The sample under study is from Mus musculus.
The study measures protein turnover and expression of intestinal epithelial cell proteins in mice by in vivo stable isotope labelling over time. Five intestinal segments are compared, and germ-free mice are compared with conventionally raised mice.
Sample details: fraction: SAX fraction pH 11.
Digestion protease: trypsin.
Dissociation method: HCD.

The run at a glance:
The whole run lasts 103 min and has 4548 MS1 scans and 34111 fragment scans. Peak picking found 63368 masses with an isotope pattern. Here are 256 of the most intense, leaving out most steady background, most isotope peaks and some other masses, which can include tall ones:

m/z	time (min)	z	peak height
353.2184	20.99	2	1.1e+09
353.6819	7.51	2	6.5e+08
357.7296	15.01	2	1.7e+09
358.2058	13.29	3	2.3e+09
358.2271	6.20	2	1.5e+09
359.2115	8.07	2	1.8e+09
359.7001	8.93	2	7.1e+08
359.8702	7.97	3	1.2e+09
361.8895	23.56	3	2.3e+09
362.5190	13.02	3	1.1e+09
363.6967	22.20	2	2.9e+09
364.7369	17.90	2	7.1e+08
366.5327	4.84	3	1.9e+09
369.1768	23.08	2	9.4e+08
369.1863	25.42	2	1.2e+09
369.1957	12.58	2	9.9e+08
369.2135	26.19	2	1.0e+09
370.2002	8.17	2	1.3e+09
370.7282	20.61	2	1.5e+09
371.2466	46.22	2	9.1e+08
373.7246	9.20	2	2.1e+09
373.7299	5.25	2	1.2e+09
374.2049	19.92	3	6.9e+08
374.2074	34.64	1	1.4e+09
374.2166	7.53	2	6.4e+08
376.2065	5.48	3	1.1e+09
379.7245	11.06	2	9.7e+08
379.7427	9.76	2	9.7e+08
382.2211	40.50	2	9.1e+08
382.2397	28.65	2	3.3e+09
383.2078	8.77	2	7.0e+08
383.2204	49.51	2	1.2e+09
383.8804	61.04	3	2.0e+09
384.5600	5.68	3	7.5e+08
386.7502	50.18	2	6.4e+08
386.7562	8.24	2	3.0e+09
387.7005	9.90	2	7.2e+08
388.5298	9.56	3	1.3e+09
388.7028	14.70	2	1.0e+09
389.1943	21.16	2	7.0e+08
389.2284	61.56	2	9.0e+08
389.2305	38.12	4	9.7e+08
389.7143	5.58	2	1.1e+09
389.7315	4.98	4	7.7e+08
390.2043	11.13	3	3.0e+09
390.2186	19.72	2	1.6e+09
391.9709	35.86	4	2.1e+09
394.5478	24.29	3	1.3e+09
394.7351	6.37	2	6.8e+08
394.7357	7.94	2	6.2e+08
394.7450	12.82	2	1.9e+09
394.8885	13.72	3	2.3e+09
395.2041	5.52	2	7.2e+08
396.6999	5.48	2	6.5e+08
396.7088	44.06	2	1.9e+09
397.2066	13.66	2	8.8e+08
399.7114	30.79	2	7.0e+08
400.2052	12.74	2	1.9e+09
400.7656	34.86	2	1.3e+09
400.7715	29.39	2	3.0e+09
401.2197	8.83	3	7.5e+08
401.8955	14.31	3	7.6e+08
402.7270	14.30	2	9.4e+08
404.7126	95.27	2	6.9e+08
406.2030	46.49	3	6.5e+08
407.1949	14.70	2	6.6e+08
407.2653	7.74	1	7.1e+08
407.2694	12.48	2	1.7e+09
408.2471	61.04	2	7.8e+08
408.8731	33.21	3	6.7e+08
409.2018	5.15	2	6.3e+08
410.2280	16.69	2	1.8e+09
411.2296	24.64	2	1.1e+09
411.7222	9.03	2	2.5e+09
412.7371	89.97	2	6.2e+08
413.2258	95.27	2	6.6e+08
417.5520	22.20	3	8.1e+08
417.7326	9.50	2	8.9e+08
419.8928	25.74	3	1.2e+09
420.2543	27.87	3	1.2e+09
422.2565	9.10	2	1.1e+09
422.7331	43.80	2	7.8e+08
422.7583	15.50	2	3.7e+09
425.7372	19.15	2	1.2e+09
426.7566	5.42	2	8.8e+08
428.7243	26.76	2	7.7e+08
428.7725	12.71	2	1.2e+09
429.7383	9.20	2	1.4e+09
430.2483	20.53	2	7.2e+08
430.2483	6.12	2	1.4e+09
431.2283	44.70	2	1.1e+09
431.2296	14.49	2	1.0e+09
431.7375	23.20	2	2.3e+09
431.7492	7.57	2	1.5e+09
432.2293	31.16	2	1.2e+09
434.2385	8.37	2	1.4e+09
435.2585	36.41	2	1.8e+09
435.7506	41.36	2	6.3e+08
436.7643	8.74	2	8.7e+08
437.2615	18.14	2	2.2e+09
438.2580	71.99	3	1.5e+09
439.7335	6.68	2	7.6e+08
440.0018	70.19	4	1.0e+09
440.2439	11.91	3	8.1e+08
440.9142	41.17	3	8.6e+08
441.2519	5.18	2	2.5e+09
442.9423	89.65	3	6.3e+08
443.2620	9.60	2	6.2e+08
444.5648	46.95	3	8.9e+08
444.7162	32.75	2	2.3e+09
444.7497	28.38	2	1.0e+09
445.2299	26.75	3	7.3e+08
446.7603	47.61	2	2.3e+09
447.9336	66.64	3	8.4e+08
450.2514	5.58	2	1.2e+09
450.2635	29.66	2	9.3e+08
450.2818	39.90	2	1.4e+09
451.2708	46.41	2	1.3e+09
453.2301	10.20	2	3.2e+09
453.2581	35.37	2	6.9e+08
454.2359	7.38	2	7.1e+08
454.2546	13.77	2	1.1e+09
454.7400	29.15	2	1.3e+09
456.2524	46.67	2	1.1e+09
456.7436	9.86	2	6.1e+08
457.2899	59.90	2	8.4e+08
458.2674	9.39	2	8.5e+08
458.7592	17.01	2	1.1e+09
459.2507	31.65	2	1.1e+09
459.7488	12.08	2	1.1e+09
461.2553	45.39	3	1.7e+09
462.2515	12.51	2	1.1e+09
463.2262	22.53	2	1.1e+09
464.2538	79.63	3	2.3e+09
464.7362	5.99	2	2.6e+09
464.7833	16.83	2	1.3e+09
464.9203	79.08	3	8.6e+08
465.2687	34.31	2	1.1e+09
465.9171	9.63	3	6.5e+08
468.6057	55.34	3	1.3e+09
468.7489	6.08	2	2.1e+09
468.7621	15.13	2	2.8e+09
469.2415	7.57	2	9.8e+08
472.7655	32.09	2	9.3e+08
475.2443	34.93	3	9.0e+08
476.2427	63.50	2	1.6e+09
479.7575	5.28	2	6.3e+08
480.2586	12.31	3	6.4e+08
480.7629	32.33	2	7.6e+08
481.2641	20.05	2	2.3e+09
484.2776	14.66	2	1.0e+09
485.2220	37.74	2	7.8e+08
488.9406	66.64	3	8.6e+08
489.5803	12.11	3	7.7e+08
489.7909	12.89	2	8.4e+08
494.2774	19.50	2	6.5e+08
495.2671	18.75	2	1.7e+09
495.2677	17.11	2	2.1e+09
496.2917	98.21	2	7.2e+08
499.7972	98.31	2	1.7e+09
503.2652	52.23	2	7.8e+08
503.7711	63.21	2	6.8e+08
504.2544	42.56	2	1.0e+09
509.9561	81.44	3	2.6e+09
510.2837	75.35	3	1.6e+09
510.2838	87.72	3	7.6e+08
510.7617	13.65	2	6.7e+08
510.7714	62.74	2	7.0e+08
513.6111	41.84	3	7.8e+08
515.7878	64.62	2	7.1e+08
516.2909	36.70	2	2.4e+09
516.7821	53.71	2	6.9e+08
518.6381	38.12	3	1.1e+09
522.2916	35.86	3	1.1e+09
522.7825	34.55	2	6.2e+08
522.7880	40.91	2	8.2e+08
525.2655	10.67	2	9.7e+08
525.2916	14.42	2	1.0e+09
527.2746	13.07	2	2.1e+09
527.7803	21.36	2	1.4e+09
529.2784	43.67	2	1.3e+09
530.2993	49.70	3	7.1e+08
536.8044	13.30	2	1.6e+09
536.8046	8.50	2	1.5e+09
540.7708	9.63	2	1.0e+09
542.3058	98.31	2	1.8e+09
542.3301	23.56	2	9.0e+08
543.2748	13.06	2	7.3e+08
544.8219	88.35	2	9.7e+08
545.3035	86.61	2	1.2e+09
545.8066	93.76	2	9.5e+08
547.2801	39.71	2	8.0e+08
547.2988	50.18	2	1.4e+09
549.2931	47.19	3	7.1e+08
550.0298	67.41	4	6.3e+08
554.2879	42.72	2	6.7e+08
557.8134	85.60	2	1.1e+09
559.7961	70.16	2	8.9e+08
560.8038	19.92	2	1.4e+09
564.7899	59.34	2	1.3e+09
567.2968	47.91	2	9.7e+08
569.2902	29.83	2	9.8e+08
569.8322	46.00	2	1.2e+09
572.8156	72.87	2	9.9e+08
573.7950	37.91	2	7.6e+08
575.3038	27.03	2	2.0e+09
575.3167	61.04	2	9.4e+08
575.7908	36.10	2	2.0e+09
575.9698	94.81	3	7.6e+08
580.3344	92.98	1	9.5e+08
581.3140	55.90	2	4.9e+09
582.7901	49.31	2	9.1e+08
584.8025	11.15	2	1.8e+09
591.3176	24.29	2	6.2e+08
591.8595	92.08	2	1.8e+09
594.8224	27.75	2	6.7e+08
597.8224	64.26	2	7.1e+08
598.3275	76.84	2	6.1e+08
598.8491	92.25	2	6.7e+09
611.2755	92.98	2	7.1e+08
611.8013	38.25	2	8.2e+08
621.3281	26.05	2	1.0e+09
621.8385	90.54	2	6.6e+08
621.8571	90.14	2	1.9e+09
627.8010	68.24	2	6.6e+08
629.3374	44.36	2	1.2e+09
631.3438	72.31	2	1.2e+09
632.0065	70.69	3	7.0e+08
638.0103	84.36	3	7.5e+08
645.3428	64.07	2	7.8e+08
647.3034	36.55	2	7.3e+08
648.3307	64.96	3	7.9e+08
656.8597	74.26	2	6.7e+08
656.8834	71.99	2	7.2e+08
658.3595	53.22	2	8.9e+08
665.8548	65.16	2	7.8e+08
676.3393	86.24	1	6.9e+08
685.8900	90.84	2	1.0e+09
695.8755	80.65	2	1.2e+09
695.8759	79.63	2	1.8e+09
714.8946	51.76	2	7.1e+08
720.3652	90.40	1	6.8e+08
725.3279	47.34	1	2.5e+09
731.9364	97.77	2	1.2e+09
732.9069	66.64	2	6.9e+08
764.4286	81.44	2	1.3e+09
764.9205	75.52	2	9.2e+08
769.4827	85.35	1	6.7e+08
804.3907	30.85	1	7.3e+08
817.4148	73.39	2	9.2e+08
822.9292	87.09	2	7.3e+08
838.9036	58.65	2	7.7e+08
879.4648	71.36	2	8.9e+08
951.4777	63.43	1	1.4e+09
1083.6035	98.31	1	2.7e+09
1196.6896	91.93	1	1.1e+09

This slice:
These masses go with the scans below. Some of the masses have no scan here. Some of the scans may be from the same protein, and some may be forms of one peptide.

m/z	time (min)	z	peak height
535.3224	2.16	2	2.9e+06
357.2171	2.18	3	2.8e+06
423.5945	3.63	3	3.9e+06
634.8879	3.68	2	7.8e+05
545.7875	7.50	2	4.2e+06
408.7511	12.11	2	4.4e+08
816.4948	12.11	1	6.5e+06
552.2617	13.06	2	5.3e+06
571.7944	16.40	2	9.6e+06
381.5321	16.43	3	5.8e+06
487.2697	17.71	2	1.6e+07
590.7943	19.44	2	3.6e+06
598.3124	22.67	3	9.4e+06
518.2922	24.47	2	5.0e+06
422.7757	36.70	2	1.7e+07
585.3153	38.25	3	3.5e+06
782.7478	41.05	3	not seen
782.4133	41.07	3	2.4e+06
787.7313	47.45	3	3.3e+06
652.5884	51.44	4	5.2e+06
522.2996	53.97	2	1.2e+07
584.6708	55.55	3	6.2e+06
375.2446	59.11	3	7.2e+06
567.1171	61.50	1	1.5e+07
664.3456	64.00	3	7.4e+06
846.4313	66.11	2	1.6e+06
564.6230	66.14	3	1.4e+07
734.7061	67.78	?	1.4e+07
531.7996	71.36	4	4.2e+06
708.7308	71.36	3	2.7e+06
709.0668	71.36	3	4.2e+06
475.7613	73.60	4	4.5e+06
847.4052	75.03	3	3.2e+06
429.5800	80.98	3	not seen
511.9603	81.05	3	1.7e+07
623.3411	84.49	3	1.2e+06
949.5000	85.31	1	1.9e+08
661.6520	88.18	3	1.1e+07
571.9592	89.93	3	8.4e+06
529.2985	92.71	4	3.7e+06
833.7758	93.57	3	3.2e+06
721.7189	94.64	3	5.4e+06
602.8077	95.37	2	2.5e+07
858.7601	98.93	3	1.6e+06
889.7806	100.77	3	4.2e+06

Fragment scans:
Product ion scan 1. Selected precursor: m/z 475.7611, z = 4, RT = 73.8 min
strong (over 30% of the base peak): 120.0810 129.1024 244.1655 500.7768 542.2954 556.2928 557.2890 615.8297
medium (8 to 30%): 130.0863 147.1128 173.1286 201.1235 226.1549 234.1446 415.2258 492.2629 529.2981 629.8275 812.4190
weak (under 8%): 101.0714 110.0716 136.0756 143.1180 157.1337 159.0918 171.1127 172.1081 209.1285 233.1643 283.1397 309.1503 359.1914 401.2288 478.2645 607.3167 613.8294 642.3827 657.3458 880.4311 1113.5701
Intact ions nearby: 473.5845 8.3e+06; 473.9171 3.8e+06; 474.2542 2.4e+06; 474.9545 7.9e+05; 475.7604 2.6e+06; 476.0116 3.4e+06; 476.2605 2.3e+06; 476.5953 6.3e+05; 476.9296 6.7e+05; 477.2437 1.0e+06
Peptide candidates:
  SGC[Carbamidomethyl]RRIVPGQFLAVDPK	99%
Source protein: Splicing factor 3B subunit 3 (Sf3b3, Q921M3)
Fragment annotation:
  244.1655 y2
  120.0810 imm(F)
  556.2928 b10++
  129.1024 y1-H2O
  147.1128 y1
  492.2629 b9++
  529.2981 y5
  226.1549 y2-H2O
  629.8275 b11++
  130.0863 y1-NH3
  415.2258 b7++
  812.4190 b7-NH3
  101.0714 imm(Q)
  171.1127 internal-AV
  283.1397 internal-PGQ
  143.1180 internal-AV-CO
  642.3827 y6
  359.1914 y3
  309.1503 b5++

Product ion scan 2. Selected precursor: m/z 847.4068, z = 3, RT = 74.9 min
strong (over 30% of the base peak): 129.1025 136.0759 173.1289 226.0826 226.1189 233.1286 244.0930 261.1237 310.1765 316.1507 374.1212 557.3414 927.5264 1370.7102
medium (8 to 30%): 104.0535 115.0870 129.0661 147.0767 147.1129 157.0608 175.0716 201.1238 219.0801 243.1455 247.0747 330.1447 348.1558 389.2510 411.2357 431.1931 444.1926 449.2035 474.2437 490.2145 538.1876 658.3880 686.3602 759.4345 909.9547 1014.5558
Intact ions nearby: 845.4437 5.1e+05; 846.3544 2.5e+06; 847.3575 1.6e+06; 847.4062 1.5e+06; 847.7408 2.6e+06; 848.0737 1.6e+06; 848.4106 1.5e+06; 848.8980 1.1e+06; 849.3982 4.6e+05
Peptide candidates:
  SSSLDMTPYSTPQMSPATTPANKK	90%
Source protein: GTPase-activating protein and VPS9 domain-containing protein 1 (Gapvd1, Q6PAR5)
Fragment annotation:
  136.0759 imm(Y)
  557.3414 y5
  244.0930 b3-H2O
  226.1189 internal-PQ
  927.5264 y9
  233.1286 internal-PY-CO
  261.1237 internal-PY
  316.1507 internal-SLD
  129.1025 y1-H2O
  1370.7102 y13
  173.1289 internal-SL-CO
  175.0716 b2
  147.1129 y1
  330.1447 internal-PYS-H2O
  411.2357 internal-PANK
  1014.5558 y10
  157.0608 b2-H2O
  104.0535 imm(M)
  201.1238 internal-SL
  147.0767 a2
  348.1558 internal-PYS
  219.0801 internal-MS
  909.9547 y17++
  243.1455 internal-NK
  658.3880 y6
  247.0747 internal-DM
  389.2510 y3
  759.4345 y7
  449.2035 internal-TPYS
  444.1926 internal-PQMS
  490.2145 b5

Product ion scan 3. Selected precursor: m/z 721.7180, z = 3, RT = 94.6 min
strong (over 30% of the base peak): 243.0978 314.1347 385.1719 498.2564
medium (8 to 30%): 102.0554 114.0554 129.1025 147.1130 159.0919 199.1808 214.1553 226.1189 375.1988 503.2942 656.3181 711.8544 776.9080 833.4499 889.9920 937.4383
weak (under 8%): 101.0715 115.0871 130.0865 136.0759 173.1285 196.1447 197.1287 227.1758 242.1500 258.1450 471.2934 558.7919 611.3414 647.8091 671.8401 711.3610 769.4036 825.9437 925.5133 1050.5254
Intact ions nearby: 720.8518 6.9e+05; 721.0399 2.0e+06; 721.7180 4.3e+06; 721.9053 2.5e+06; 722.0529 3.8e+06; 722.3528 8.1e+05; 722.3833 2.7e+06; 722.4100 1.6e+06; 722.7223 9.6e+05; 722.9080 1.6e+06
Peptide candidates:
  [Acetyl]-AEAALLLPPEAAAERDAREK	99%
Source protein: Conserved oligomeric Golgi complex subunit 3 (Cog3, E9QL65)
Fragment annotation:
  385.1719 b4
  314.1347 b3
  243.0978 b2
  498.2564 b5
  776.9080 y14++
  503.2942 y4
  833.4499 y15++
  711.8544 y13-NH3++
  889.9920 y16++
  129.1025 y1-H2O
  114.0554 b1
  102.0554 imm(E)
  199.1808 internal-LL-CO
  147.1130 y1
  711.3610 y13-H2O++
  227.1758 internal-LL
  925.5133 y17++
  558.7919 y10++
  671.8401 y12++
  611.3414 b6
  258.1450 y2-H2O
  130.0865 y1-NH3

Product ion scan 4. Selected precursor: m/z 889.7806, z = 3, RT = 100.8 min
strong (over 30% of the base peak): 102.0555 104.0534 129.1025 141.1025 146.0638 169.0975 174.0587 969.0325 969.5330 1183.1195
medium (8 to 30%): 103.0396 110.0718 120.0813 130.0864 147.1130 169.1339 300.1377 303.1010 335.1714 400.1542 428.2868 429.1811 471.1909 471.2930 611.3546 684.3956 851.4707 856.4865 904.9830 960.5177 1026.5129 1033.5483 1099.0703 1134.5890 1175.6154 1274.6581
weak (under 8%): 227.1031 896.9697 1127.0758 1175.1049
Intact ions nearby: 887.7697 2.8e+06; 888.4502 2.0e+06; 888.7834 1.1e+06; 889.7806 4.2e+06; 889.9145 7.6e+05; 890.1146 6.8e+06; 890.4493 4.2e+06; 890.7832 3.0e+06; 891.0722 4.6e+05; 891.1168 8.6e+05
Peptide candidates:
  [Acetyl]-MEPAMEPETLEARINRATNPLNK	90%
Source protein: ADP-ribosylation factor-binding protein GGA1 (Gga1, Q8R0H9)
Fragment annotation:
  969.5330 y17++ isotope
  969.0325 y17++
  129.1025 y1-H2O
  102.0555 imm(E)
  146.0638 a1
  174.0587 b1
  104.0534 imm(M)
  1183.1195 y21++
  429.1811 internal-EPAM
  1099.0703 y19++
  147.1130 y1
  300.1377 internal-PAM
  303.1010 b2
  1134.5890 y20++
  1033.5483 y18++
  960.5177 y17-NH3++
  684.3956 y12++
  400.1542 b3
  471.1909 b4
  130.0864 y1-NH3
  471.2930 y4

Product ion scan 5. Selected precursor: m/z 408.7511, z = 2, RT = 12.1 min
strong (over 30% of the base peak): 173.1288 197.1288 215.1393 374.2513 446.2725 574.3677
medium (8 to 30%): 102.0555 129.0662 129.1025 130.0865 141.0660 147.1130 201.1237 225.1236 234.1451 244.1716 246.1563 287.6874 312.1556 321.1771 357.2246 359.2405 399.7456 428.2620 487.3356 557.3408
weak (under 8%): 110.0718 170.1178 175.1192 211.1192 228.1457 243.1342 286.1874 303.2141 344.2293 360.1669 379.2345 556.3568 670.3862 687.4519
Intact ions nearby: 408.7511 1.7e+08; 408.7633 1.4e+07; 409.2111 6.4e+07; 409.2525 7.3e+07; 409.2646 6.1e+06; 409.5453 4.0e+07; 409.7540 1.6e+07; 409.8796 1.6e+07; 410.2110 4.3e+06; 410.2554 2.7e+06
Peptide candidates:
  ELSLARK	99%
Source protein: NADH dehydrogenase [ubiquinone] 1 alpha subcomplex subunit 5 (Ndufa5, Q9CPP6)
Fragment annotation:
  574.3677 y5
  215.1393 a2
  374.2513 y3
  173.1288 internal-LS-CO
  487.3356 y4
  129.1025 y1-H2O
  287.6874 y5++
  147.1130 y1
  225.1236 b2-H2O
  399.7456 p-H2O++
  102.0555 a1
  201.1237 internal-LS
  557.3408 y5-NH3
  130.0865 y1-NH3
  312.1556 b3-H2O
  428.2620 internal-SLAR
  244.1716 y4++
  357.2246 y3-NH3
  303.2141 y2
  243.1342 b2
  286.1874 y2-NH3
  556.3568 y5-H2O
  687.4519 y6
  228.1457 internal-AR
  670.3862 b6
  344.2293 y6++

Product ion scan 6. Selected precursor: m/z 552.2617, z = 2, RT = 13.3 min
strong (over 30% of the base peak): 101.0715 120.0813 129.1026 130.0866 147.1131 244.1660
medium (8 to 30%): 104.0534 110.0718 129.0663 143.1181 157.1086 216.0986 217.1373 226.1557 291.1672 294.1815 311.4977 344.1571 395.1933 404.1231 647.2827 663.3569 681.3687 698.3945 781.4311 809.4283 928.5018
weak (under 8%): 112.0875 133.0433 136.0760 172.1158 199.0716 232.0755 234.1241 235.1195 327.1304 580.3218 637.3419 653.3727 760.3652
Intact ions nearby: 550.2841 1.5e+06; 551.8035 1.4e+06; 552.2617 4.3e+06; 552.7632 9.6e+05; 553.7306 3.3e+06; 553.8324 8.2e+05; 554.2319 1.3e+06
Peptide candidates:
  TNQIC[Carbamidomethyl]AGDPK	99%
Source protein: Granzyme B(G,H) (Gzmb, P04187)
Fragment annotation:
  129.1026 y1-H2O
  244.1660 y2
  147.1131 y1
  130.0866 y1-NH3
  101.0715 imm(Q)
  226.1557 y2-H2O
  404.1231 internal-C[Carbamidomethyl]AGD
  216.0986 b2
  647.2827 y6
  344.1571 b3
  327.1304 b3-NH3
  760.3652 y7
  133.0433 imm(C(cam))
  199.0716 b2-NH3

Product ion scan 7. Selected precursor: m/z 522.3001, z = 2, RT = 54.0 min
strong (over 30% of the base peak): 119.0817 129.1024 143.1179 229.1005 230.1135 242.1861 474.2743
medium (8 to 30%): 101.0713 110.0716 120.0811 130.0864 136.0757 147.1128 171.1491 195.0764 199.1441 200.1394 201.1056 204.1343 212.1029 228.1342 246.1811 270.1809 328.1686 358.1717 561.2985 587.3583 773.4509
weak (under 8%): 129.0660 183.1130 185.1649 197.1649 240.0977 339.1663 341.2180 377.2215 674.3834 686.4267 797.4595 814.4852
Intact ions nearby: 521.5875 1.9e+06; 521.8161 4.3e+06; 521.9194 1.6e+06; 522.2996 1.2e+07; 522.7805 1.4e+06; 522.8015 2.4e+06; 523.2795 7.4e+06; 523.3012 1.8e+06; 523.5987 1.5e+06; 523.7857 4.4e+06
Peptide candidates:
  TQQVIPMVK	99%
Source protein: Granzyme B(G,H) (Gzmb, P04187)
Fragment annotation:
  474.2743 y4
  129.1024 y1-H2O
  230.1135 b2
  147.1128 y1
  246.1811 y2
  328.1686 internal-PMV
  130.0864 y1-NH3
  101.0713 imm(Q)
  587.3583 y5
  358.1717 b3
  212.1029 b2-H2O
  797.4595 y7-NH3
  377.2215 y3
  814.4852 y7
  686.4267 y6
  341.2180 internal-QVI

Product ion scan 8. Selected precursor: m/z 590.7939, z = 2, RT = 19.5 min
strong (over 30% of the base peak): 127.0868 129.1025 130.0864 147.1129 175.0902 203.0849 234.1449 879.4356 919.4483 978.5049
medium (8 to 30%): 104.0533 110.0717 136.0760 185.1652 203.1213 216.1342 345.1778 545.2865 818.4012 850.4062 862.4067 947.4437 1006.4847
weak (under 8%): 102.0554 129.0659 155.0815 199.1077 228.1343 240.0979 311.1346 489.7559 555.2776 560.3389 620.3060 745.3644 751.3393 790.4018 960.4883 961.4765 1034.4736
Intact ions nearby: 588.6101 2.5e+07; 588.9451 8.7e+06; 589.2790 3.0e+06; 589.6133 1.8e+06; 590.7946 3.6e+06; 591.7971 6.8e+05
Peptide candidates:
  AMVSRLC[Carbamidomethyl]ESK	99%
Source protein: Mitochondrial intermediate peptidase (Mipep, A6H611)
Fragment annotation:
  129.1025 y1-H2O
  175.0902 a2
  203.0849 b2
  234.1449 y2
  978.5049 y8
  147.1129 y1
  919.4483 a8
  130.0864 y1-NH3
  879.4356 y7
  947.4437 b8
  545.2865 b5
  216.1342 y2-H2O
  1006.4847 a9
  104.0533 imm(M)
  345.1778 y3-H2O
  862.4067 y7-NH3
  818.4012 b7
  961.4765 y8-NH3
  790.4018 a7
  555.2776 y9++
  1034.4736 b9
  102.0554 imm(E)
  489.7559 y8++
  960.4883 y8-H2O

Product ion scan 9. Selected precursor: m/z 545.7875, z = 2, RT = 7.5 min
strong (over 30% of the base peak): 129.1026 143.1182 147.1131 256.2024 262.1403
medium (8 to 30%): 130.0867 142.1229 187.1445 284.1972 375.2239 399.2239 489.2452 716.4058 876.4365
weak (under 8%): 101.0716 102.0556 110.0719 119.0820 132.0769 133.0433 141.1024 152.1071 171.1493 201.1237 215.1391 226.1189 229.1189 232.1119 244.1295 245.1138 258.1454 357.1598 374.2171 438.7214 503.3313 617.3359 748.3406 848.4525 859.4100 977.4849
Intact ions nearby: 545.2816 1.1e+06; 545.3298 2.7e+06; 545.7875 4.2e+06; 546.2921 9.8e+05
Peptide candidates:
  LTC[Carbamidomethyl]VQRGEK	99%
Source protein: Retinoid-binding protein 7 (Rbp7, Q9EPC5)
Fragment annotation:
  129.1026 y1-H2O
  147.1131 y1
  130.0867 y1-NH3
  187.1445 a2
  876.4365 y7
  489.2452 y8++
  716.4058 y6
  102.0556 imm(E)
  617.3359 y5
  133.0433 imm(C(cam))
  438.7214 y7++
  258.1454 y2-H2O
  977.4849 y8
  101.0716 imm(Q)
  215.1391 b2
  357.1598 b3-H2O
  859.4100 y7-NH3

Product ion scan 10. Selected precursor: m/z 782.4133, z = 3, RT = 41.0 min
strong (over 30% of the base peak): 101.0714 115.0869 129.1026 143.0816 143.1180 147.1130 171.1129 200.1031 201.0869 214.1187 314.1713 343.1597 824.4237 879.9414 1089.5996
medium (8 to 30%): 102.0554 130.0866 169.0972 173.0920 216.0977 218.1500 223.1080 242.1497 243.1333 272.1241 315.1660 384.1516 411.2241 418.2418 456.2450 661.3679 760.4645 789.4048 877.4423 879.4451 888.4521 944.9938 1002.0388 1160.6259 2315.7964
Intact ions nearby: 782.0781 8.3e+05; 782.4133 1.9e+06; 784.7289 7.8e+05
Peptide candidates:
  AAAELLQSQGSQAGGSQTLKRDK isolated at M+1	99%
Source protein: Septin-6 (Septin6, Q9R1T4)
Fragment annotation:
  143.0816 b2
  201.0869 internal-AE
  214.1187 b3
  129.1026 y1-H2O
  824.4237 y16++
  879.9414 y17-NH3++
  115.0869 a2
  314.1713 internal-AEL
  147.1130 y1
  343.1597 b4
  101.0714 imm(Q)
  1089.5996 y10
  200.1031 internal-QA
  456.2450 b5
  944.9938 y18++
  1160.6259 y11
  272.1241 internal-AAE
  315.1660 a4
  418.2418 y3
  242.1497 internal-LQ
  216.0977 internal-QS
  879.4451 y17-H2O++
  173.0920 internal-AE-CO
  130.0866 y1-NH3
  760.4645 y6
  243.1333 internal-EL
  888.4521 y17++
  102.0554 imm(E)

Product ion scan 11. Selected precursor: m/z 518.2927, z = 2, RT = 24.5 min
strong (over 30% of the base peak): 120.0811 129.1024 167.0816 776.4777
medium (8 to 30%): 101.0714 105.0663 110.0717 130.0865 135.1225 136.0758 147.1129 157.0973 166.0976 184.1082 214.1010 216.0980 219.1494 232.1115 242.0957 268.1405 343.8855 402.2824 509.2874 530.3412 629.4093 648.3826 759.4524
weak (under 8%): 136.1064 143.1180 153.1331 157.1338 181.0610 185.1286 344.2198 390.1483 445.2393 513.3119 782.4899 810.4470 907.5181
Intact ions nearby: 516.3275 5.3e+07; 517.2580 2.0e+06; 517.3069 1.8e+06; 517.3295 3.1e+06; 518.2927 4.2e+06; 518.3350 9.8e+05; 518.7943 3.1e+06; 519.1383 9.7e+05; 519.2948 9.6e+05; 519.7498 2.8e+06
Peptide candidates:
  QMFVQRVK	99%
Source protein: Septin-6 (Septin6, Q9R1T4) (or a close relative)
Fragment annotation:
  129.1024 y1-H2O
  120.0811 imm(F)
  776.4777 y6
  147.1129 y1
  530.3412 y4
  629.4093 y5
  130.0865 y1-NH3
  242.0957 b2-H2O
  101.0714 a1
  509.2874 p-H2O++
  759.4524 y6-NH3
  232.1115 a2
  402.2824 y3
  513.3119 y4-NH3
  390.1483 b3-NH3
  907.5181 y7
  445.2393 b7++

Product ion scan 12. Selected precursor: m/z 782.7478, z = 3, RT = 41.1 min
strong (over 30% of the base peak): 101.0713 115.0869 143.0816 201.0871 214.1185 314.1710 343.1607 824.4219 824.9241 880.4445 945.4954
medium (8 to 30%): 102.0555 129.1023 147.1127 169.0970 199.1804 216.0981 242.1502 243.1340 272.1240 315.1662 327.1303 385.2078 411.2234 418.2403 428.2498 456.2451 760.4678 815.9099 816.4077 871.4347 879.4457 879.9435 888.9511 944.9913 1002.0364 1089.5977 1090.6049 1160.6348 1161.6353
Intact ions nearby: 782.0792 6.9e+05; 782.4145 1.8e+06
Peptide candidates:
  AAAELLQSQGSQAGGSQTLKRDK isolated at M+2	85%
Source protein: Septin-6 (Septin6, Q9R1T4)
Fragment annotation:
  143.0816 b2
  201.0871 internal-AE
  115.0869 a2
  214.1185 b3
  824.9241 y16++ isotope
  314.1710 internal-AEL
  343.1607 b4
  880.4445 y17-NH3++ isotope
  945.4954 y18++ isotope
  824.4219 y16++
  101.0713 imm(Q)
  129.1023 y1-H2O
  272.1240 internal-AAE
  1090.6049 y10 isotope
  385.2078 internal-AAEL
  418.2403 y3
  1089.5977 y10
  242.1502 internal-LQ
  944.9913 y18++
  456.2451 b5
  216.0981 internal-QS
  879.9435 y17-NH3++
  1161.6353 y11 isotope
  816.4077 y16-NH3++ isotope
  147.1127 y1
  428.2498 a5
  760.4678 y6
  243.1340 internal-EL
  102.0555 imm(E)
  815.9099 y16-NH3++
  315.1662 a4
  879.4457 y17-H2O++
  1160.6348 y11

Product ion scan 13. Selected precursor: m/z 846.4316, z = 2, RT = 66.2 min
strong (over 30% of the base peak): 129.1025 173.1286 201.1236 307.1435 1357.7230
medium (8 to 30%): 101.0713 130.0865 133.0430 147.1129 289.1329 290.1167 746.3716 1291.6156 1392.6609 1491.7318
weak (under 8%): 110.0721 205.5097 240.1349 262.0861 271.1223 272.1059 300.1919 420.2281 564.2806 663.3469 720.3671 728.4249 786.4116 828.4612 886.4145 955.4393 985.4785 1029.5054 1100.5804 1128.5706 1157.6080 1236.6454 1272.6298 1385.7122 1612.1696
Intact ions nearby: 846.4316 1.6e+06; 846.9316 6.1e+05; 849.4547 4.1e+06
Peptide candidates:
  TVVTNDRWGVGSIC[Carbamidomethyl]K	99%
Source protein: Plasma alpha-L-fucosidase (Fuca2, Q99KR8)
Fragment annotation:
  173.1286 a2
  201.1236 b2
  307.1435 y2
  129.1025 y1-H2O
  1357.7230 a13
  147.1129 y1
  133.0430 imm(C(cam))
  130.0865 y1-NH3
  290.1167 y2-NH3
  1392.6609 y12
  289.1329 y2-H2O
  1291.6156 y11
  1491.7318 y13
  746.3716 y13++
  420.2281 y3
  564.2806 y5
  720.3671 y7
  1128.5706 b10
  1100.5804 a10
  300.1919 b3
  1029.5054 b9
  1272.6298 b12
  1385.7122 b13
  663.3469 y6
  786.4116 b7

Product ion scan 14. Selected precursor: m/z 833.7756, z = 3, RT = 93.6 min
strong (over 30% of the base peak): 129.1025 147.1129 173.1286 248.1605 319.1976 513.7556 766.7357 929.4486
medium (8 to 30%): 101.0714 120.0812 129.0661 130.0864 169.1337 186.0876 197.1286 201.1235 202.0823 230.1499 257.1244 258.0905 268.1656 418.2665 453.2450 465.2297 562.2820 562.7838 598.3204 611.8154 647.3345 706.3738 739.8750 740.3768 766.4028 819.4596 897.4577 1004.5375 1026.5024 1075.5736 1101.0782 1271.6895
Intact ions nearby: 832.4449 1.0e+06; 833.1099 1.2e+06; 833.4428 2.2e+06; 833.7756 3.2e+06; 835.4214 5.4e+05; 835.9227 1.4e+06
Peptide candidates:
  TVPPC[Carbamidomethyl]VSRSLEPVAGQLSNSVATK isolated at M+2	90%
Source protein: Enhancer of mRNA-decapping protein 4 (Edc4, Q3UJB9)
Fragment annotation:
  173.1286 a2
  129.1025 y1-H2O
  319.1976 y3
  766.7357 y22+++ isotope
  147.1129 y1
  248.1605 y2
  169.1337 internal-VP-CO
  201.1235 b2
  706.3738 y7
  197.1286 internal-VP
  1075.5736 y11
  101.0714 imm(Q)
  130.0864 y1-NH3
  1004.5375 y10
  819.4596 y8
  766.4028 y22+++
  230.1499 y2-H2O
  418.2665 y4
  1271.6895 y13
  186.0876 internal-GQ
  258.0905 internal-PC[Carbamidomethyl]
  897.4577 b8
  202.0823 internal-SN
  268.1656 internal-PVA
  257.1244 internal-AGQ
  453.2450 internal-PVAGQ
  129.0661 internal-AG

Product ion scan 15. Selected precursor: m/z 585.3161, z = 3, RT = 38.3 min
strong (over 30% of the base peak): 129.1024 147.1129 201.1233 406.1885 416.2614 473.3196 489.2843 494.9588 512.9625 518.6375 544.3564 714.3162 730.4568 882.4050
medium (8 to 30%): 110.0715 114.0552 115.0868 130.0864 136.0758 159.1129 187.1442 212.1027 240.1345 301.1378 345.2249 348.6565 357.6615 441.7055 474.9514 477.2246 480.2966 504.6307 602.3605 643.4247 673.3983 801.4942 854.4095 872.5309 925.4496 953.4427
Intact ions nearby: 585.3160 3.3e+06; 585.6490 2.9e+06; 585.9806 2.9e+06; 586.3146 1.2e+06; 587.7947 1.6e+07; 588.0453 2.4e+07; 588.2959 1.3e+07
Peptide candidates:
  [Acetyl]-ASQNRDPAAASVAAVRK	99%
Source protein: Ubiquitin-conjugating enzyme E2 C (Ube2c, Q9D1C1)
Fragment annotation:
  544.3564 y5
  714.3162 b6
  882.4050 b8
  129.1024 y1-H2O
  406.1885 b7++
  730.4568 y7
  473.3196 y4
  147.1129 y1
  953.4427 b9
  643.4247 y6
  801.4942 y8
  441.7055 b8++
  872.5309 y9
  130.0864 y1-NH3
  348.6565 b6-H2O++
  854.4095 a8
  357.6615 b6++
  477.2246 b9++
  925.4496 a9
  240.1345 internal-PAA
  114.0552 b1

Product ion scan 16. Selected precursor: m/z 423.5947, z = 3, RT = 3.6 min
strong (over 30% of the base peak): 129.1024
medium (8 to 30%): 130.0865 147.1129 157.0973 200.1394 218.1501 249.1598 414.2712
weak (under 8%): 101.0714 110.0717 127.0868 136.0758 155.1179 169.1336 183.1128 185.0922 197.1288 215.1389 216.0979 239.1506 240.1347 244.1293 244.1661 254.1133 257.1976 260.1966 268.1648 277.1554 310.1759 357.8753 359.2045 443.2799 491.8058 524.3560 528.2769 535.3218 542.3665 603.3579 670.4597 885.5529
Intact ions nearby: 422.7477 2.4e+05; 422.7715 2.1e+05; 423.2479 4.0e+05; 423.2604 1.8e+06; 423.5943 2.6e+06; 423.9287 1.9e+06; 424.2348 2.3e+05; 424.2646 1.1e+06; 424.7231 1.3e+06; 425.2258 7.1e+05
Peptide candidates:
  AKSPSQKKPVAK	99%
Source protein: Core histone macro-H2A.1 (Macroh2a1, Q9QZQ8)
Fragment annotation:
  129.1024 y1-H2O
  147.1129 y1
  130.0865 y1-NH3
  414.2712 y4
  218.1501 y2
  200.1394 b2
  491.8058 y9++
  535.3218 y10++
  885.5529 y8
  542.3665 y5
  183.1128 b2-NH3
  670.4597 y6
  443.2799 y8++
  268.1648 internal-PVA
  101.0714 imm(Q)

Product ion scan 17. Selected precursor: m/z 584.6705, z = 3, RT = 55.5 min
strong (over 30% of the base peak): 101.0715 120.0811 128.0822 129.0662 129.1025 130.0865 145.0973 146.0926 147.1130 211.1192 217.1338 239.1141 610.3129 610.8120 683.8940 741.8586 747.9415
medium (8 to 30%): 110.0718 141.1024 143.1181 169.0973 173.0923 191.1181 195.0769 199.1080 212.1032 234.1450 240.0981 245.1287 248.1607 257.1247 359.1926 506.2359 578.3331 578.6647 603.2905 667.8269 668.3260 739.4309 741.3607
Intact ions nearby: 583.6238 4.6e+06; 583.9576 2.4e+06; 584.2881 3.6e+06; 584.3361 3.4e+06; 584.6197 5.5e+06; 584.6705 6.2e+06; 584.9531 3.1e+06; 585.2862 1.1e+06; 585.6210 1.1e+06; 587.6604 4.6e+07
Peptide candidates:
  QQPAPRLTLRDLQSK isolated at M+1	60%
Source protein: ADP-ribosylation factor-binding protein GGA1 (Gga1, Q8R0H9), if the peptide is right
Fragment annotation:
  747.9415 y13++
  129.1025 y1-H2O
  101.0715 a1
  147.1130 y1
  130.0865 y1-NH3
  239.1141 b2-H2O
  240.0981 b2-NH3
  739.4309 y13-NH3++
  173.0923 y3-NH3++
  578.6647 p-NH3+++
  234.1450 y2
  257.1247 b2
  578.3331 p-H2O+++

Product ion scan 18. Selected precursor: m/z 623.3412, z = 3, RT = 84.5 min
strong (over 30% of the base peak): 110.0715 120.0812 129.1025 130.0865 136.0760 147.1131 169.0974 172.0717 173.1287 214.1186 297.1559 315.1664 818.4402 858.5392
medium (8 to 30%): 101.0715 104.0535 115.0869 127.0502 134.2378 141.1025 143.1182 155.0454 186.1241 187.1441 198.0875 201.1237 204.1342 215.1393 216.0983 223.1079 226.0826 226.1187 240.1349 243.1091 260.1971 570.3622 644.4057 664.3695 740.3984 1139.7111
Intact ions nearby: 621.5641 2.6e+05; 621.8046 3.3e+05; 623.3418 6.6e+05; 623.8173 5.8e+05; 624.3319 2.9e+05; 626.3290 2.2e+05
Peptide candidates:
  GNENANGAPAITLLVREK isolated at M+1	90%
Source protein: FACT complex subunit SPT16 (Supt16h, Q920B9)
Fragment annotation:
  129.1025 y1-H2O
  297.1559 internal-GAPA
  147.1131 y1
  858.5392 y7
  130.0865 y1-NH3
  172.0717 b2
  1139.7111 y10
  155.0454 b2-NH3
  226.1187 internal-GAP
  644.4057 y5
  570.3622 y10++
  240.1349 internal-APA
  243.1091 internal-ANG

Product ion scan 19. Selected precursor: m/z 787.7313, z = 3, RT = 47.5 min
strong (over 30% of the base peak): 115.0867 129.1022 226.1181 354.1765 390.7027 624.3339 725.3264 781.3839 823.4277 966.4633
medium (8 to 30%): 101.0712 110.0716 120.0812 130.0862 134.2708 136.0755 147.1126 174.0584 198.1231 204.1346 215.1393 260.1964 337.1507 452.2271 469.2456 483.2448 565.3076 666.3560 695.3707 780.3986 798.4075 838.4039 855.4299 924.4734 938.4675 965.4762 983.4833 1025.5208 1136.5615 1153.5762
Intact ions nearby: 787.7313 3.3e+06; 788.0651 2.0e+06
Peptide candidates:
  QPSRITN[Deamidated]GQPQQTTGAASGGYIK	90%
Source protein: Synaptosomal-associated protein 23 (Snap23, O09044)
Fragment annotation:
  966.4633 b9-NH3
  226.1181 b2
  129.1022 y1-H2O
  823.4277 y9
  624.3339 y6
  354.1765 internal-QPQ
  390.7027 b7-H2O++
  781.3839 b7-NH3
  130.0862 y1-NH3
  924.4734 y10
  147.1126 y1
  1025.5208 y11
  260.1964 y2
  838.4039 b8-NH3
  798.4075 b7
  136.0755 imm(Y)
  780.3986 b7-H2O
  666.3560 b6-NH3
  983.4833 b9
  469.2456 b4
  695.3707 y7
  855.4299 b8
  965.4762 b9-H2O
  215.1393 internal-IT
  198.1231 a2
  1136.5615 y12-NH3
  1153.5762 y12
  101.0712 a1
  565.3076 b5-NH3
  452.2271 b4-NH3
  483.2448 b9-H2O++

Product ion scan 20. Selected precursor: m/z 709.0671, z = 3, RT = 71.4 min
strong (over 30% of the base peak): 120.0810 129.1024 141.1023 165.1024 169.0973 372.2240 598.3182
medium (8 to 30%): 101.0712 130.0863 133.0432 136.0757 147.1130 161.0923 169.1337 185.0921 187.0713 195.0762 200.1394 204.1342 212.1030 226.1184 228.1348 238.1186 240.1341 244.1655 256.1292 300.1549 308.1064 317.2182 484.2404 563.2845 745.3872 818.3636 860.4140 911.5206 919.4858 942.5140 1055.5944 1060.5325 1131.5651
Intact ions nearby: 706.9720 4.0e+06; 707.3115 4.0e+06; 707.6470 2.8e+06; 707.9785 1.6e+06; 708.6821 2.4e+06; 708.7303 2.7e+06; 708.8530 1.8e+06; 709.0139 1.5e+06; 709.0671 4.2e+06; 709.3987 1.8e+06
Peptide candidates:
  EGIVKQDSLVINLNRSNPK isolated at M+1	90%
Source protein: FACT complex subunit SPT16 (Supt16h, Q920B9)
Fragment annotation:
  129.1024 y1-H2O
  147.1130 y1
  942.5140 y8
  244.1655 y2
  130.0863 y1-NH3
  300.1549 b3
  1055.5944 y9
  101.0712 imm(Q)
  187.0713 b2

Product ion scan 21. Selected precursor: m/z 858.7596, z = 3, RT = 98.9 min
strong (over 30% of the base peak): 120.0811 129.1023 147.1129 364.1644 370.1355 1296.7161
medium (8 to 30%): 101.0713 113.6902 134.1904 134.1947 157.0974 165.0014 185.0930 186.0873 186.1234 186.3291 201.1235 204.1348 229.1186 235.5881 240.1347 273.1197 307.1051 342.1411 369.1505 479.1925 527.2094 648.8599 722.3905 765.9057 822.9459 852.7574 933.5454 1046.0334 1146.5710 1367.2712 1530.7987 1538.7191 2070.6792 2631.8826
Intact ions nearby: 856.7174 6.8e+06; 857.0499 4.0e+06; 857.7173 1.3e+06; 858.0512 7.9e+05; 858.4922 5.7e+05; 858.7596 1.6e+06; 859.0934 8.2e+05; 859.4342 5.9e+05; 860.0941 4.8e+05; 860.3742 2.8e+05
Peptide candidates:
  QGSNPSGSDTLSFPLLRAPAVDC[Carbamidomethyl]GK	90%
Source protein: Ankyrin repeat and IBR domain-containing protein 1 (Ankib1, Q6ZPS6)
Fragment annotation:
  364.1644 y3
  120.0811 imm(F)
  147.1129 y1
  129.1023 y1-H2O
  1296.7161 y12
  370.1355 b4-NH3
  479.1925 y4
  157.0974 internal-PS-CO
  273.1197 b3
  765.9057 y14++
  369.1505 b4-H2O
  186.0873 b2
  204.1348 y2
  1530.7987 y14
  648.8599 y12++
  852.7574 p-H2O+++
  722.3905 y13++
  1046.0334 y20++
  186.1234 y2-H2O
  101.0713 a1
  240.1347 internal-APA
  201.1235 internal-LS
  185.0930 internal-PS

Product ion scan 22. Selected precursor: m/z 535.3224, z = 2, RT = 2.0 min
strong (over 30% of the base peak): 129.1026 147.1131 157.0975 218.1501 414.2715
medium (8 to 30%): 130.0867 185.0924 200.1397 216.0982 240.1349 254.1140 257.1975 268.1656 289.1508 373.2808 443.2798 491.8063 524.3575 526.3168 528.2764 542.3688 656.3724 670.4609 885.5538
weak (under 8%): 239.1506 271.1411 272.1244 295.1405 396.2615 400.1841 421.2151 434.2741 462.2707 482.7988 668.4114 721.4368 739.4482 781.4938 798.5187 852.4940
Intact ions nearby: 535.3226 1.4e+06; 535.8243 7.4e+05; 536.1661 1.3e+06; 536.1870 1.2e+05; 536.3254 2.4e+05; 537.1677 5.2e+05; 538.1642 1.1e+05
Against scan 16, this peptide measures about 199.13 Da lighter. The peaks in common include that scan's y1, y2, y4, y5, y6, y8, y8++ and y9++.
Peptide candidates:
  SPSQKKPVAK	99%
Source protein: Core histone macro-H2A.1 (Macroh2a1, Q9QZQ8)
Fragment annotation:
  129.1026 y1-H2O
  157.0975 a2
  414.2715 y4
  218.1501 y2
  147.1131 y1
  885.5538 y8
  185.0924 b2
  130.0867 y1-NH3
  542.3688 y5
  254.1140 b3-H2O
  491.8063 y9++
  443.2798 y8++
  670.4609 y6
  200.1397 y2-H2O
  257.1975 internal-KK
  528.2764 b5
  216.0982 internal-SQ
  656.3724 b6
  268.1656 internal-PVA
  526.3168 p-H2O++
  781.4938 y7-NH3
  482.7988 y9-H2O++
  434.2741 y8-H2O++
  852.4940 b8
  400.1841 b4
  798.5187 y7
  272.1244 b3
  462.2707 b9++
  396.2615 y4-H2O

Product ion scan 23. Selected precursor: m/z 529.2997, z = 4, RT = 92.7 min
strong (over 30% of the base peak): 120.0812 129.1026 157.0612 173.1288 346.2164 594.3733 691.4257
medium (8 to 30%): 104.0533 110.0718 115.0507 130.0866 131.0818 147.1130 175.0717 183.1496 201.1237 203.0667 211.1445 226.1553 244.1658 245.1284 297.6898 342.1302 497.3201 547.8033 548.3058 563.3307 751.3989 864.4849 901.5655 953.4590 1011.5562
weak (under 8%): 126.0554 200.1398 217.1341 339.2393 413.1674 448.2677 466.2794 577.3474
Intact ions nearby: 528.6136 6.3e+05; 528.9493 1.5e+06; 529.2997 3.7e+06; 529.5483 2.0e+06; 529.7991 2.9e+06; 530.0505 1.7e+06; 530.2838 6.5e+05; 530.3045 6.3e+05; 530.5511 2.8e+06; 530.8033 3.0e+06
Peptide candidates:
  SDPKLPEDAIFPLPPPRPK	90%
Source protein: ADP-ribosylation factor-binding protein GGA1 (Gga1, Q8R0H9)
Fragment annotation:
  691.4257 y6
  120.0812 imm(F)
  346.2164 y6++
  594.3733 y5
  129.1026 y1-H2O
  183.1496 internal-LP-CO
  147.1130 y1
  497.3201 y4
  175.0717 a2
  901.5655 y8
  130.0866 y1-NH3
  226.1553 y2-H2O
  203.0667 b2
  297.6898 y5++
  953.4590 b9
  211.1445 internal-LP
  245.1284 internal-FP
  244.1658 y2
  342.1302 internal-PED
  448.2677 internal-PPPR
  339.2393 internal-PKL
  413.1674 internal-PEDA
  217.1341 internal-FP-CO
  577.3474 y5-NH3

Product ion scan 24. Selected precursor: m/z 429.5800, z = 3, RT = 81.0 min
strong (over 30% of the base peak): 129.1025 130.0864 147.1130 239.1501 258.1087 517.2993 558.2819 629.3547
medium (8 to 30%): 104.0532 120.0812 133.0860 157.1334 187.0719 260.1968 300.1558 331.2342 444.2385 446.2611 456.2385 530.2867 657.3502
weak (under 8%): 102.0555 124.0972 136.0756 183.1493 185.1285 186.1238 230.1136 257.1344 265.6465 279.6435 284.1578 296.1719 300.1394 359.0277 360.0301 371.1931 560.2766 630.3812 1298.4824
Peptide candidates:
  [Carbamidomethyl]-VRMNVLADALK	70%
Source protein: Small ribosomal subunit protein uS8 (Rps15a, P62245), if the peptide is right
Fragment annotation:
  129.1025 a1
  629.3547 a5
  558.2819 b4
  258.1087 internal-ADA
  147.1130 y1
  130.0864 y1-NH3
  517.2993 y5
  657.3502 b5
  260.1968 y2
  187.0719 internal-AD
  300.1558 internal-LAD
  331.2342 y3
  530.2867 a4
  444.2385 b3
  446.2611 y4
  104.0532 imm(M)
  157.1334 internal-LA-CO
  371.1931 internal-LADA
  296.1719 b2-NH3
  185.1285 internal-LA
  630.3812 y6
  279.6435 b4++

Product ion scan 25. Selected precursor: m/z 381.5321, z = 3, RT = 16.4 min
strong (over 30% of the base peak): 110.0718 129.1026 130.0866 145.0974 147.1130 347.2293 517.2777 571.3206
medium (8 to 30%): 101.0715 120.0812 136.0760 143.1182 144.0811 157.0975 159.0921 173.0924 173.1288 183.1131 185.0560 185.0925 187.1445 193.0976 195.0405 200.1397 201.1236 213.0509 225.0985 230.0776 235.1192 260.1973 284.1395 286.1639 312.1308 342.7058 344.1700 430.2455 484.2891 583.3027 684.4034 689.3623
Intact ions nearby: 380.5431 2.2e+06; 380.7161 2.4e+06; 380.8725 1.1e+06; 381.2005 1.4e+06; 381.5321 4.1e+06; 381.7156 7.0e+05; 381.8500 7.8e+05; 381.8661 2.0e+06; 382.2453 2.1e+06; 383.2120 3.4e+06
Peptide candidates:
  DNQTLSHSLK	99%
Source protein: Vesicle transport protein USE1 (Use1, Q9CQ56)
Fragment annotation:
  129.1026 y1-H2O
  147.1130 y1
  130.0866 y1-NH3
  110.0718 imm(H)
  571.3206 y5
  347.2293 y3
  286.1639 y5++
  101.0715 imm(Q)
  484.2891 y4
  342.7058 y6++
  260.1973 y2
  312.1308 internal-SHS
  684.4034 y6
  230.0776 b2
  213.0509 b2-NH3

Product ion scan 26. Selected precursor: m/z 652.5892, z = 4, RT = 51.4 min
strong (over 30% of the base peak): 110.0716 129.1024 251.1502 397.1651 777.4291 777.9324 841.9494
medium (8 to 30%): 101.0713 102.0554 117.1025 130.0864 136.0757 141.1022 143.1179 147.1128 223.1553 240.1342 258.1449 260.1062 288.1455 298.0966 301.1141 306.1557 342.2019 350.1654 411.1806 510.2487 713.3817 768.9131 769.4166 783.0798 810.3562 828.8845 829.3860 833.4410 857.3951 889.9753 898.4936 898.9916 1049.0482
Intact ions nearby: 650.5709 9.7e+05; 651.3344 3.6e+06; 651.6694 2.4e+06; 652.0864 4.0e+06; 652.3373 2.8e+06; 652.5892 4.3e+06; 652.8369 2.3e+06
Peptide candidates:
  VC[Carbamidomethyl]HLGDQLEGVNTPRQRAVEAQK isolated at M+2	90%
Source protein: Exocyst complex component 5 (Exoc5, Q3TPX4)
Fragment annotation:
  110.0716 imm(H)
  129.1024 y1-H2O
  397.1651 b3
  841.9494 y15++
  777.9324 y14++ isotope
  251.1502 internal-HL
  777.4291 y14++
  101.0713 imm(Q)
  130.0864 y1-NH3
  147.1128 y1
  223.1553 internal-HL-CO
  298.0966 internal-C[Carbamidomethyl]H
  898.9916 y16++ isotope
  833.4410 y15-NH3++
  810.3562 b7
  258.1449 y2-NH3
  102.0554 imm(E)
  769.4166 y14-NH3++ isotope
  411.1806 internal-C[Carbamidomethyl]HL
  768.9131 y14-NH3++
  898.4936 y16++
  301.1141 internal-GDQ
  260.1062 b2
  510.2487 b4
  889.9753 y16-NH3++

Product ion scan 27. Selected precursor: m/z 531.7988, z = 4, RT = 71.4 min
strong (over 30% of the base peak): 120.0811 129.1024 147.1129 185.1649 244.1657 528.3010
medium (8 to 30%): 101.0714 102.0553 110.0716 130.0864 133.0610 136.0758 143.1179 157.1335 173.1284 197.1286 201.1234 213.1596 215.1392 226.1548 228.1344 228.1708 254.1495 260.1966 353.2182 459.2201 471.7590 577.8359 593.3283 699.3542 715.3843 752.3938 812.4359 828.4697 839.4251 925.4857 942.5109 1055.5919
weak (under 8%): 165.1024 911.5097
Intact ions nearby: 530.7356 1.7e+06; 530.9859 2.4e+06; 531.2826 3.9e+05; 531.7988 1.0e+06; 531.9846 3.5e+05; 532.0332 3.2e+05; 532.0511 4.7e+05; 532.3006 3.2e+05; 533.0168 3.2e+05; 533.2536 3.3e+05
Peptide candidates:
  EGIVKQDSLVINLNRSNPK	90%
Source protein: FACT complex subunit SPT16 (Supt16h, Q920B9)
Fragment annotation:
  129.1024 y1-H2O
  147.1129 y1
  185.1649 internal-IV-CO
  244.1657 y2
  528.3010 y9++
  130.0864 y1-NH3
  942.5109 y8
  577.8359 y10++
  471.7590 y8++
  201.1234 internal-SL
  828.4697 y7
  101.0714 imm(Q)
  925.4857 y8-NH3
  213.1596 internal-IV
  752.3938 b7-H2O
  226.1548 y2-H2O
  102.0553 a1
  1055.5919 y9
  715.3843 y6
  173.1284 internal-SL-CO
  228.1344 internal-IN
  228.1708 internal-VK
  459.2201 internal-KQDS
  839.4251 b8-H2O

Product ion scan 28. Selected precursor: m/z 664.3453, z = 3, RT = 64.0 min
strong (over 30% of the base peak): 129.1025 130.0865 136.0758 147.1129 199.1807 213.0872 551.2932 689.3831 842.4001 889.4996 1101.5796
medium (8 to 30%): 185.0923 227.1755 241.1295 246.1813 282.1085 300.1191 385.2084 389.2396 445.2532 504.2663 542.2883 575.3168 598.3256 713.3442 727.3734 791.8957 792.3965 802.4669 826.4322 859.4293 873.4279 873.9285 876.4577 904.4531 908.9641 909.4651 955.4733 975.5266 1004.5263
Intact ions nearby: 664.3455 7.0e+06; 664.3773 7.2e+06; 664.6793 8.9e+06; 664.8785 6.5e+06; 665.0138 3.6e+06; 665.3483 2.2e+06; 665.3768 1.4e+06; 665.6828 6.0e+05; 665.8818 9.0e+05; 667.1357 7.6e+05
Peptide candidates:
  [Acetyl]-ATRLNEDPEGSRITYVK	90%
Source protein: ADP-ribose glycohydrolase OARD1 (Oard1, Q8R5F3)
Fragment annotation:
  842.4001 b7
  147.1129 y1
  130.0865 y1-NH3
  129.1025 y1-H2O
  136.0758 imm(Y)
  575.3168 y10++
  873.9285 b15++ isotope
  727.3734 b6
  792.3965 b14++ isotope
  598.3256 b5
  873.4279 b15++
  791.8957 b14++
  246.1813 y2
Probable co-eluting peptide: LIPDSIGKDIEK [z=2] - b2 227.1755, y3 389.2396, y4 504.2663, y6 689.3831, y7 802.4669, y8 889.4996, y9 1004.5263, y10 1101.5796

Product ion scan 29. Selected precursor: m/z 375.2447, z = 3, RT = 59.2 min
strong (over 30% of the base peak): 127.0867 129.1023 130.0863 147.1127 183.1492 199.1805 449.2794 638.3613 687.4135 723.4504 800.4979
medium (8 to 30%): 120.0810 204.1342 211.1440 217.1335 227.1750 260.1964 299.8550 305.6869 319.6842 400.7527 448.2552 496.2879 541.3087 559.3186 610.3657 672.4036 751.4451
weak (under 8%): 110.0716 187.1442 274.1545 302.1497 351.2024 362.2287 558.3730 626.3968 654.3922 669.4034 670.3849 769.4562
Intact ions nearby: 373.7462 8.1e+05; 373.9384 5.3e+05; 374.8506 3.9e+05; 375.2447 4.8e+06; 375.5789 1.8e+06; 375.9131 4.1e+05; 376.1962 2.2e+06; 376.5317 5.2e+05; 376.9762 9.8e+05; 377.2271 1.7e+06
Peptide candidates:
  LLPIERAALK	99%
Source protein: 28S rRNA (cytosine-C(5))-methyltransferase (Nop2, Q922K7)
Fragment annotation:
  199.1805 a2
  130.0863 y1-NH3
  129.1023 y1-H2O
  147.1127 y1
  183.1492 internal-LP-CO
  638.3613 internal-PIERAA
  449.2794 y8++
  800.4979 y7
  687.4135 y6
  400.7527 y7++
  227.1750 b2
  299.8550 y8+++
  260.1964 y2
  211.1440 internal-LP
  496.2879 internal-PIER
  669.4034 y6-H2O
  558.3730 y5
  670.3849 y6-NH3

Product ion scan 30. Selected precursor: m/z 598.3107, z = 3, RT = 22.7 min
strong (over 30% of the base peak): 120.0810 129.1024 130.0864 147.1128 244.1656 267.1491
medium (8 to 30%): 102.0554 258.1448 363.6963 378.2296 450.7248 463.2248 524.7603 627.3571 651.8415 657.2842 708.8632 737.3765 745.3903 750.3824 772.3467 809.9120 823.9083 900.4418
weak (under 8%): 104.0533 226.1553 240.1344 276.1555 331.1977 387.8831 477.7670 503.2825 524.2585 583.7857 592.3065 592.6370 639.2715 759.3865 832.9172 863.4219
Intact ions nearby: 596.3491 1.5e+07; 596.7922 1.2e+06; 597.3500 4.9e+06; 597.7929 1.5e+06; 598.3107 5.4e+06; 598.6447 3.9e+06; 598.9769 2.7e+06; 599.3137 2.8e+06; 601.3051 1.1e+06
Peptide candidates:
  KEGSDGTLATSKTAPAEK isolated at M+2	60%
Source protein: Signal recognition particle receptor subunit alpha (Srpra, Q9DBG7), if the peptide is right
Fragment annotation:
  129.1024 y1-H2O
  147.1128 y1
  130.0864 y1-NH3
  102.0554 imm(E)
  258.1448 b2
  657.2842 b7-H2O
  524.7603 b11++ isotope
  524.2585 b11++
  240.1344 b2-H2O
  276.1555 y2

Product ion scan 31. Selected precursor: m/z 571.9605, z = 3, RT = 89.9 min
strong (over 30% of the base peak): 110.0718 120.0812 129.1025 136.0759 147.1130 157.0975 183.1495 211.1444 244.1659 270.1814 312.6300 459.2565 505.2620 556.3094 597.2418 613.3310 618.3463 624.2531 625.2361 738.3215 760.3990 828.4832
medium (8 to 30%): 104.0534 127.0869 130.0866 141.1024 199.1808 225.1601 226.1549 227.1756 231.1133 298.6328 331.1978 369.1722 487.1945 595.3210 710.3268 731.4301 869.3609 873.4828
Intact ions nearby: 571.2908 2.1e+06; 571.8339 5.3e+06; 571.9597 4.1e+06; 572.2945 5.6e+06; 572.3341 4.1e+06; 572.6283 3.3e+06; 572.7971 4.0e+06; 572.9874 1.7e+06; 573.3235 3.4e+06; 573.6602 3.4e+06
Peptide candidates:
  QFNDHLMPLISSSPK	99%
Source protein: Exocyst complex component 5 (Exoc5, Q3TPX4)
Fragment annotation:
  129.1025 y1-H2O
  244.1659 y2
  110.0718 imm(H)
  625.2361 b5-NH3
  618.3463 y6
  505.2620 y5
  738.3215 b6-NH3
  157.0975 y3-H2O++
  183.1495 internal-PL-CO
  120.0812 imm(F)
  312.6300 b5-H2O++
  147.1130 y1
  828.4832 y8
  624.2531 b5-H2O
  211.1444 internal-PL
  199.1808 internal-LI-CO
  869.3609 b7-NH3
  487.1945 b4-H2O
  104.0534 imm(M)
  226.1549 y2-H2O
  331.1978 y3
  130.0866 y1-NH3
  227.1756 internal-LI
  731.4301 y7
  369.1722 b6-H2O++
Probable co-eluting peptide: GVLLFGPPGTGK [z=2] - b3 270.1814, y5 459.2565, y6 556.3094, y7 613.3310, y8 760.3990, y9 873.4828

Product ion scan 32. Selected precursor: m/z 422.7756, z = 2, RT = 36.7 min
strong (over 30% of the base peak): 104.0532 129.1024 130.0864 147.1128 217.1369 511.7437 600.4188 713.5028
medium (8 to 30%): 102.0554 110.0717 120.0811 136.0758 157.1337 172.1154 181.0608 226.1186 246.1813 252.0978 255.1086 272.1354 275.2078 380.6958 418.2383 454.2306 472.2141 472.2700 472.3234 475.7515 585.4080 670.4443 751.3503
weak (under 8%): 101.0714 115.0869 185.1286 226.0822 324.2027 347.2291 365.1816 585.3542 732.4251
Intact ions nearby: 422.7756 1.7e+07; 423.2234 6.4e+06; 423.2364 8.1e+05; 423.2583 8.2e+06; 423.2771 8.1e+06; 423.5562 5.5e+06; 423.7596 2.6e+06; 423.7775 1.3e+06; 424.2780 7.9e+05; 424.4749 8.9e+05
Peptide candidates:
  MLARLLK	98%
Source protein: ADP-ribosylation factor-binding protein GGA1 (Gga1, Q8R0H9)
Fragment annotation:
  129.1024 y1-H2O
  147.1128 y1
  130.0864 y1-NH3
  600.4188 y5
  217.1369 a2
  713.5028 y6
  104.0532 imm(M)
  472.2700 b4
  585.3542 b5

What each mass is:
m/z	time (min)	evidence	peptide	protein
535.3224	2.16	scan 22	SPSQKKPVAK	Macroh2a1
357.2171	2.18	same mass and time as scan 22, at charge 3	SPSQKKPVAK	Macroh2a1
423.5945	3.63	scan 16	AKSPSQKKPVAK	Macroh2a1
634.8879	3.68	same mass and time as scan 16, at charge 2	AKSPSQKKPVAK	Macroh2a1
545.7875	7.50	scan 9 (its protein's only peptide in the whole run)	LTC[Carbamidomethyl]VQRGEK	Rbp7 (rests on one peptide)
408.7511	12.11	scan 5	ELSLARK	Ndufa5
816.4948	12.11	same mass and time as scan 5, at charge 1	ELSLARK	Ndufa5
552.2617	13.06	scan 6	TNQIC[Carbamidomethyl]AGDPK	Gzmb
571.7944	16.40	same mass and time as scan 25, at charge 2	DNQTLSHSLK	Use1
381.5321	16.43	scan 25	DNQTLSHSLK	Use1
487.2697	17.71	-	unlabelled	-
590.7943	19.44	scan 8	AMVSRLC[Carbamidomethyl]ESK	Mipep
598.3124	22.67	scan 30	KEGSDGTLATSKTAPAEK isolated at M+2 (uncertain)	Srpra, if the peptide is right
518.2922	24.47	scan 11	QMFVQRVK	Septin6 (or a close relative)
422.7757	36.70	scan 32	MLARLLK	Gga1
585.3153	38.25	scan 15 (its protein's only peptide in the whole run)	[Acetyl]-ASQNRDPAAASVAAVRK	Ube2c (rests on one peptide)
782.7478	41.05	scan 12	AAAELLQSQGSQAGGSQTLKRDK isolated at M+2	Septin6
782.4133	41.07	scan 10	AAAELLQSQGSQAGGSQTLKRDK isolated at M+1	Septin6
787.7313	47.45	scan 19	QPSRITN[Deamidated]GQPQQTTGAASGGYIK	Snap23
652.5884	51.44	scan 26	VC[Carbamidomethyl]HLGDQLEGVNTPRQRAVEAQK isolated at M+2	Exoc5
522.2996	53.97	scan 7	TQQVIPMVK	Gzmb
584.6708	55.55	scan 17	QQPAPRLTLRDLQSK isolated at M+1 (uncertain)	Gga1, if the peptide is right
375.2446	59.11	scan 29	LLPIERAALK	Nop2
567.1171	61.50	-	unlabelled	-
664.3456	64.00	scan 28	[Acetyl]-ATRLNEDPEGSRITYVK	Oard1
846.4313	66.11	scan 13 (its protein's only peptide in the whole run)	TVVTNDRWGVGSIC[Carbamidomethyl]K	Fuca2 (rests on one peptide)
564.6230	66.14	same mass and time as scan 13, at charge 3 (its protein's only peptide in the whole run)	TVVTNDRWGVGSIC[Carbamidomethyl]K	Fuca2 (rests on one peptide)
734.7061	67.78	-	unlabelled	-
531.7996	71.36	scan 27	EGIVKQDSLVINLNRSNPK	Supt16h
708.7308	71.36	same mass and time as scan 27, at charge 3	EGIVKQDSLVINLNRSNPK	Supt16h
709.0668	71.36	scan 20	EGIVKQDSLVINLNRSNPK isolated at M+1	Supt16h
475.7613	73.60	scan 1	SGC[Carbamidomethyl]RRIVPGQFLAVDPK	Sf3b3
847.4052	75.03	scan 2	SSSLDMTPYSTPQMSPATTPANKK	Gapvd1
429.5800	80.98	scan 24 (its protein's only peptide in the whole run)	[Carbamidomethyl]-VRMNVLADALK (uncertain)	Rps15a, if the peptide is right (rests on one peptide)
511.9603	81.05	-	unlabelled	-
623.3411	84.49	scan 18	GNENANGAPAITLLVREK isolated at M+1	Supt16h
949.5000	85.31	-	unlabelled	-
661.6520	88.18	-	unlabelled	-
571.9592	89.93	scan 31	QFNDHLMPLISSSPK	Exoc5
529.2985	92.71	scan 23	SDPKLPEDAIFPLPPPRPK	Gga1
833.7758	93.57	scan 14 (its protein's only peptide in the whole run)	TVPPC[Carbamidomethyl]VSRSLEPVAGQLSNSVATK isolated at M+2	Edc4 (rests on one peptide)
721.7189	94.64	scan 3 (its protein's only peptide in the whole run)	[Acetyl]-AEAALLLPPEAAAERDAREK	Cog3 (rests on one peptide)
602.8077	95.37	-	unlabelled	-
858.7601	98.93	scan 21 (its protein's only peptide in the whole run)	QGSNPSGSDTLSFPLLRAPAVDC[Carbamidomethyl]GK	Ankib1 (rests on one peptide)
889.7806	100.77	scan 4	[Acetyl]-MEPAMEPETLEARINRATNPLNK	Gga1

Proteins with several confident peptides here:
- Scans 4, 23 and 32: 3 peptides of ADP-ribosylation factor-binding protein GGA1 (Gga1, Q8R0H9). These scans cover residues 1-23, 147-165 and 177-183 of its 635 residues. Scan 17 may belong here too.
- Scans 6 and 7: 2 peptides of Granzyme B(G,H) (Gzmb, P04187). These scans cover residues 85-93 and 184-193 of its 247 residues.
- Scans 10, 11 and 12: 2 peptides of Septin-6 (Septin6, Q9R1T4). These scans cover residues 344-351 and 401-423 of its 434 residues. 1 of the peptides could also come from a close relative.
- Scans 16 and 22: 2 peptides of Core histone macro-H2A.1 (Macroh2a1, Q9QZQ8). These scans cover residues 136-147 of its 369 residues.
- Scans 18, 20 and 27: 2 peptides of FACT complex subunit SPT16 (Supt16h, Q920B9). These scans cover residues 93-110 and 643-661 of its 1047 residues.
- Scans 26 and 31: 2 peptides of Exocyst complex component 5 (Exoc5, Q3TPX4). These scans cover residues 110-132 and 499-513 of its 708 residues.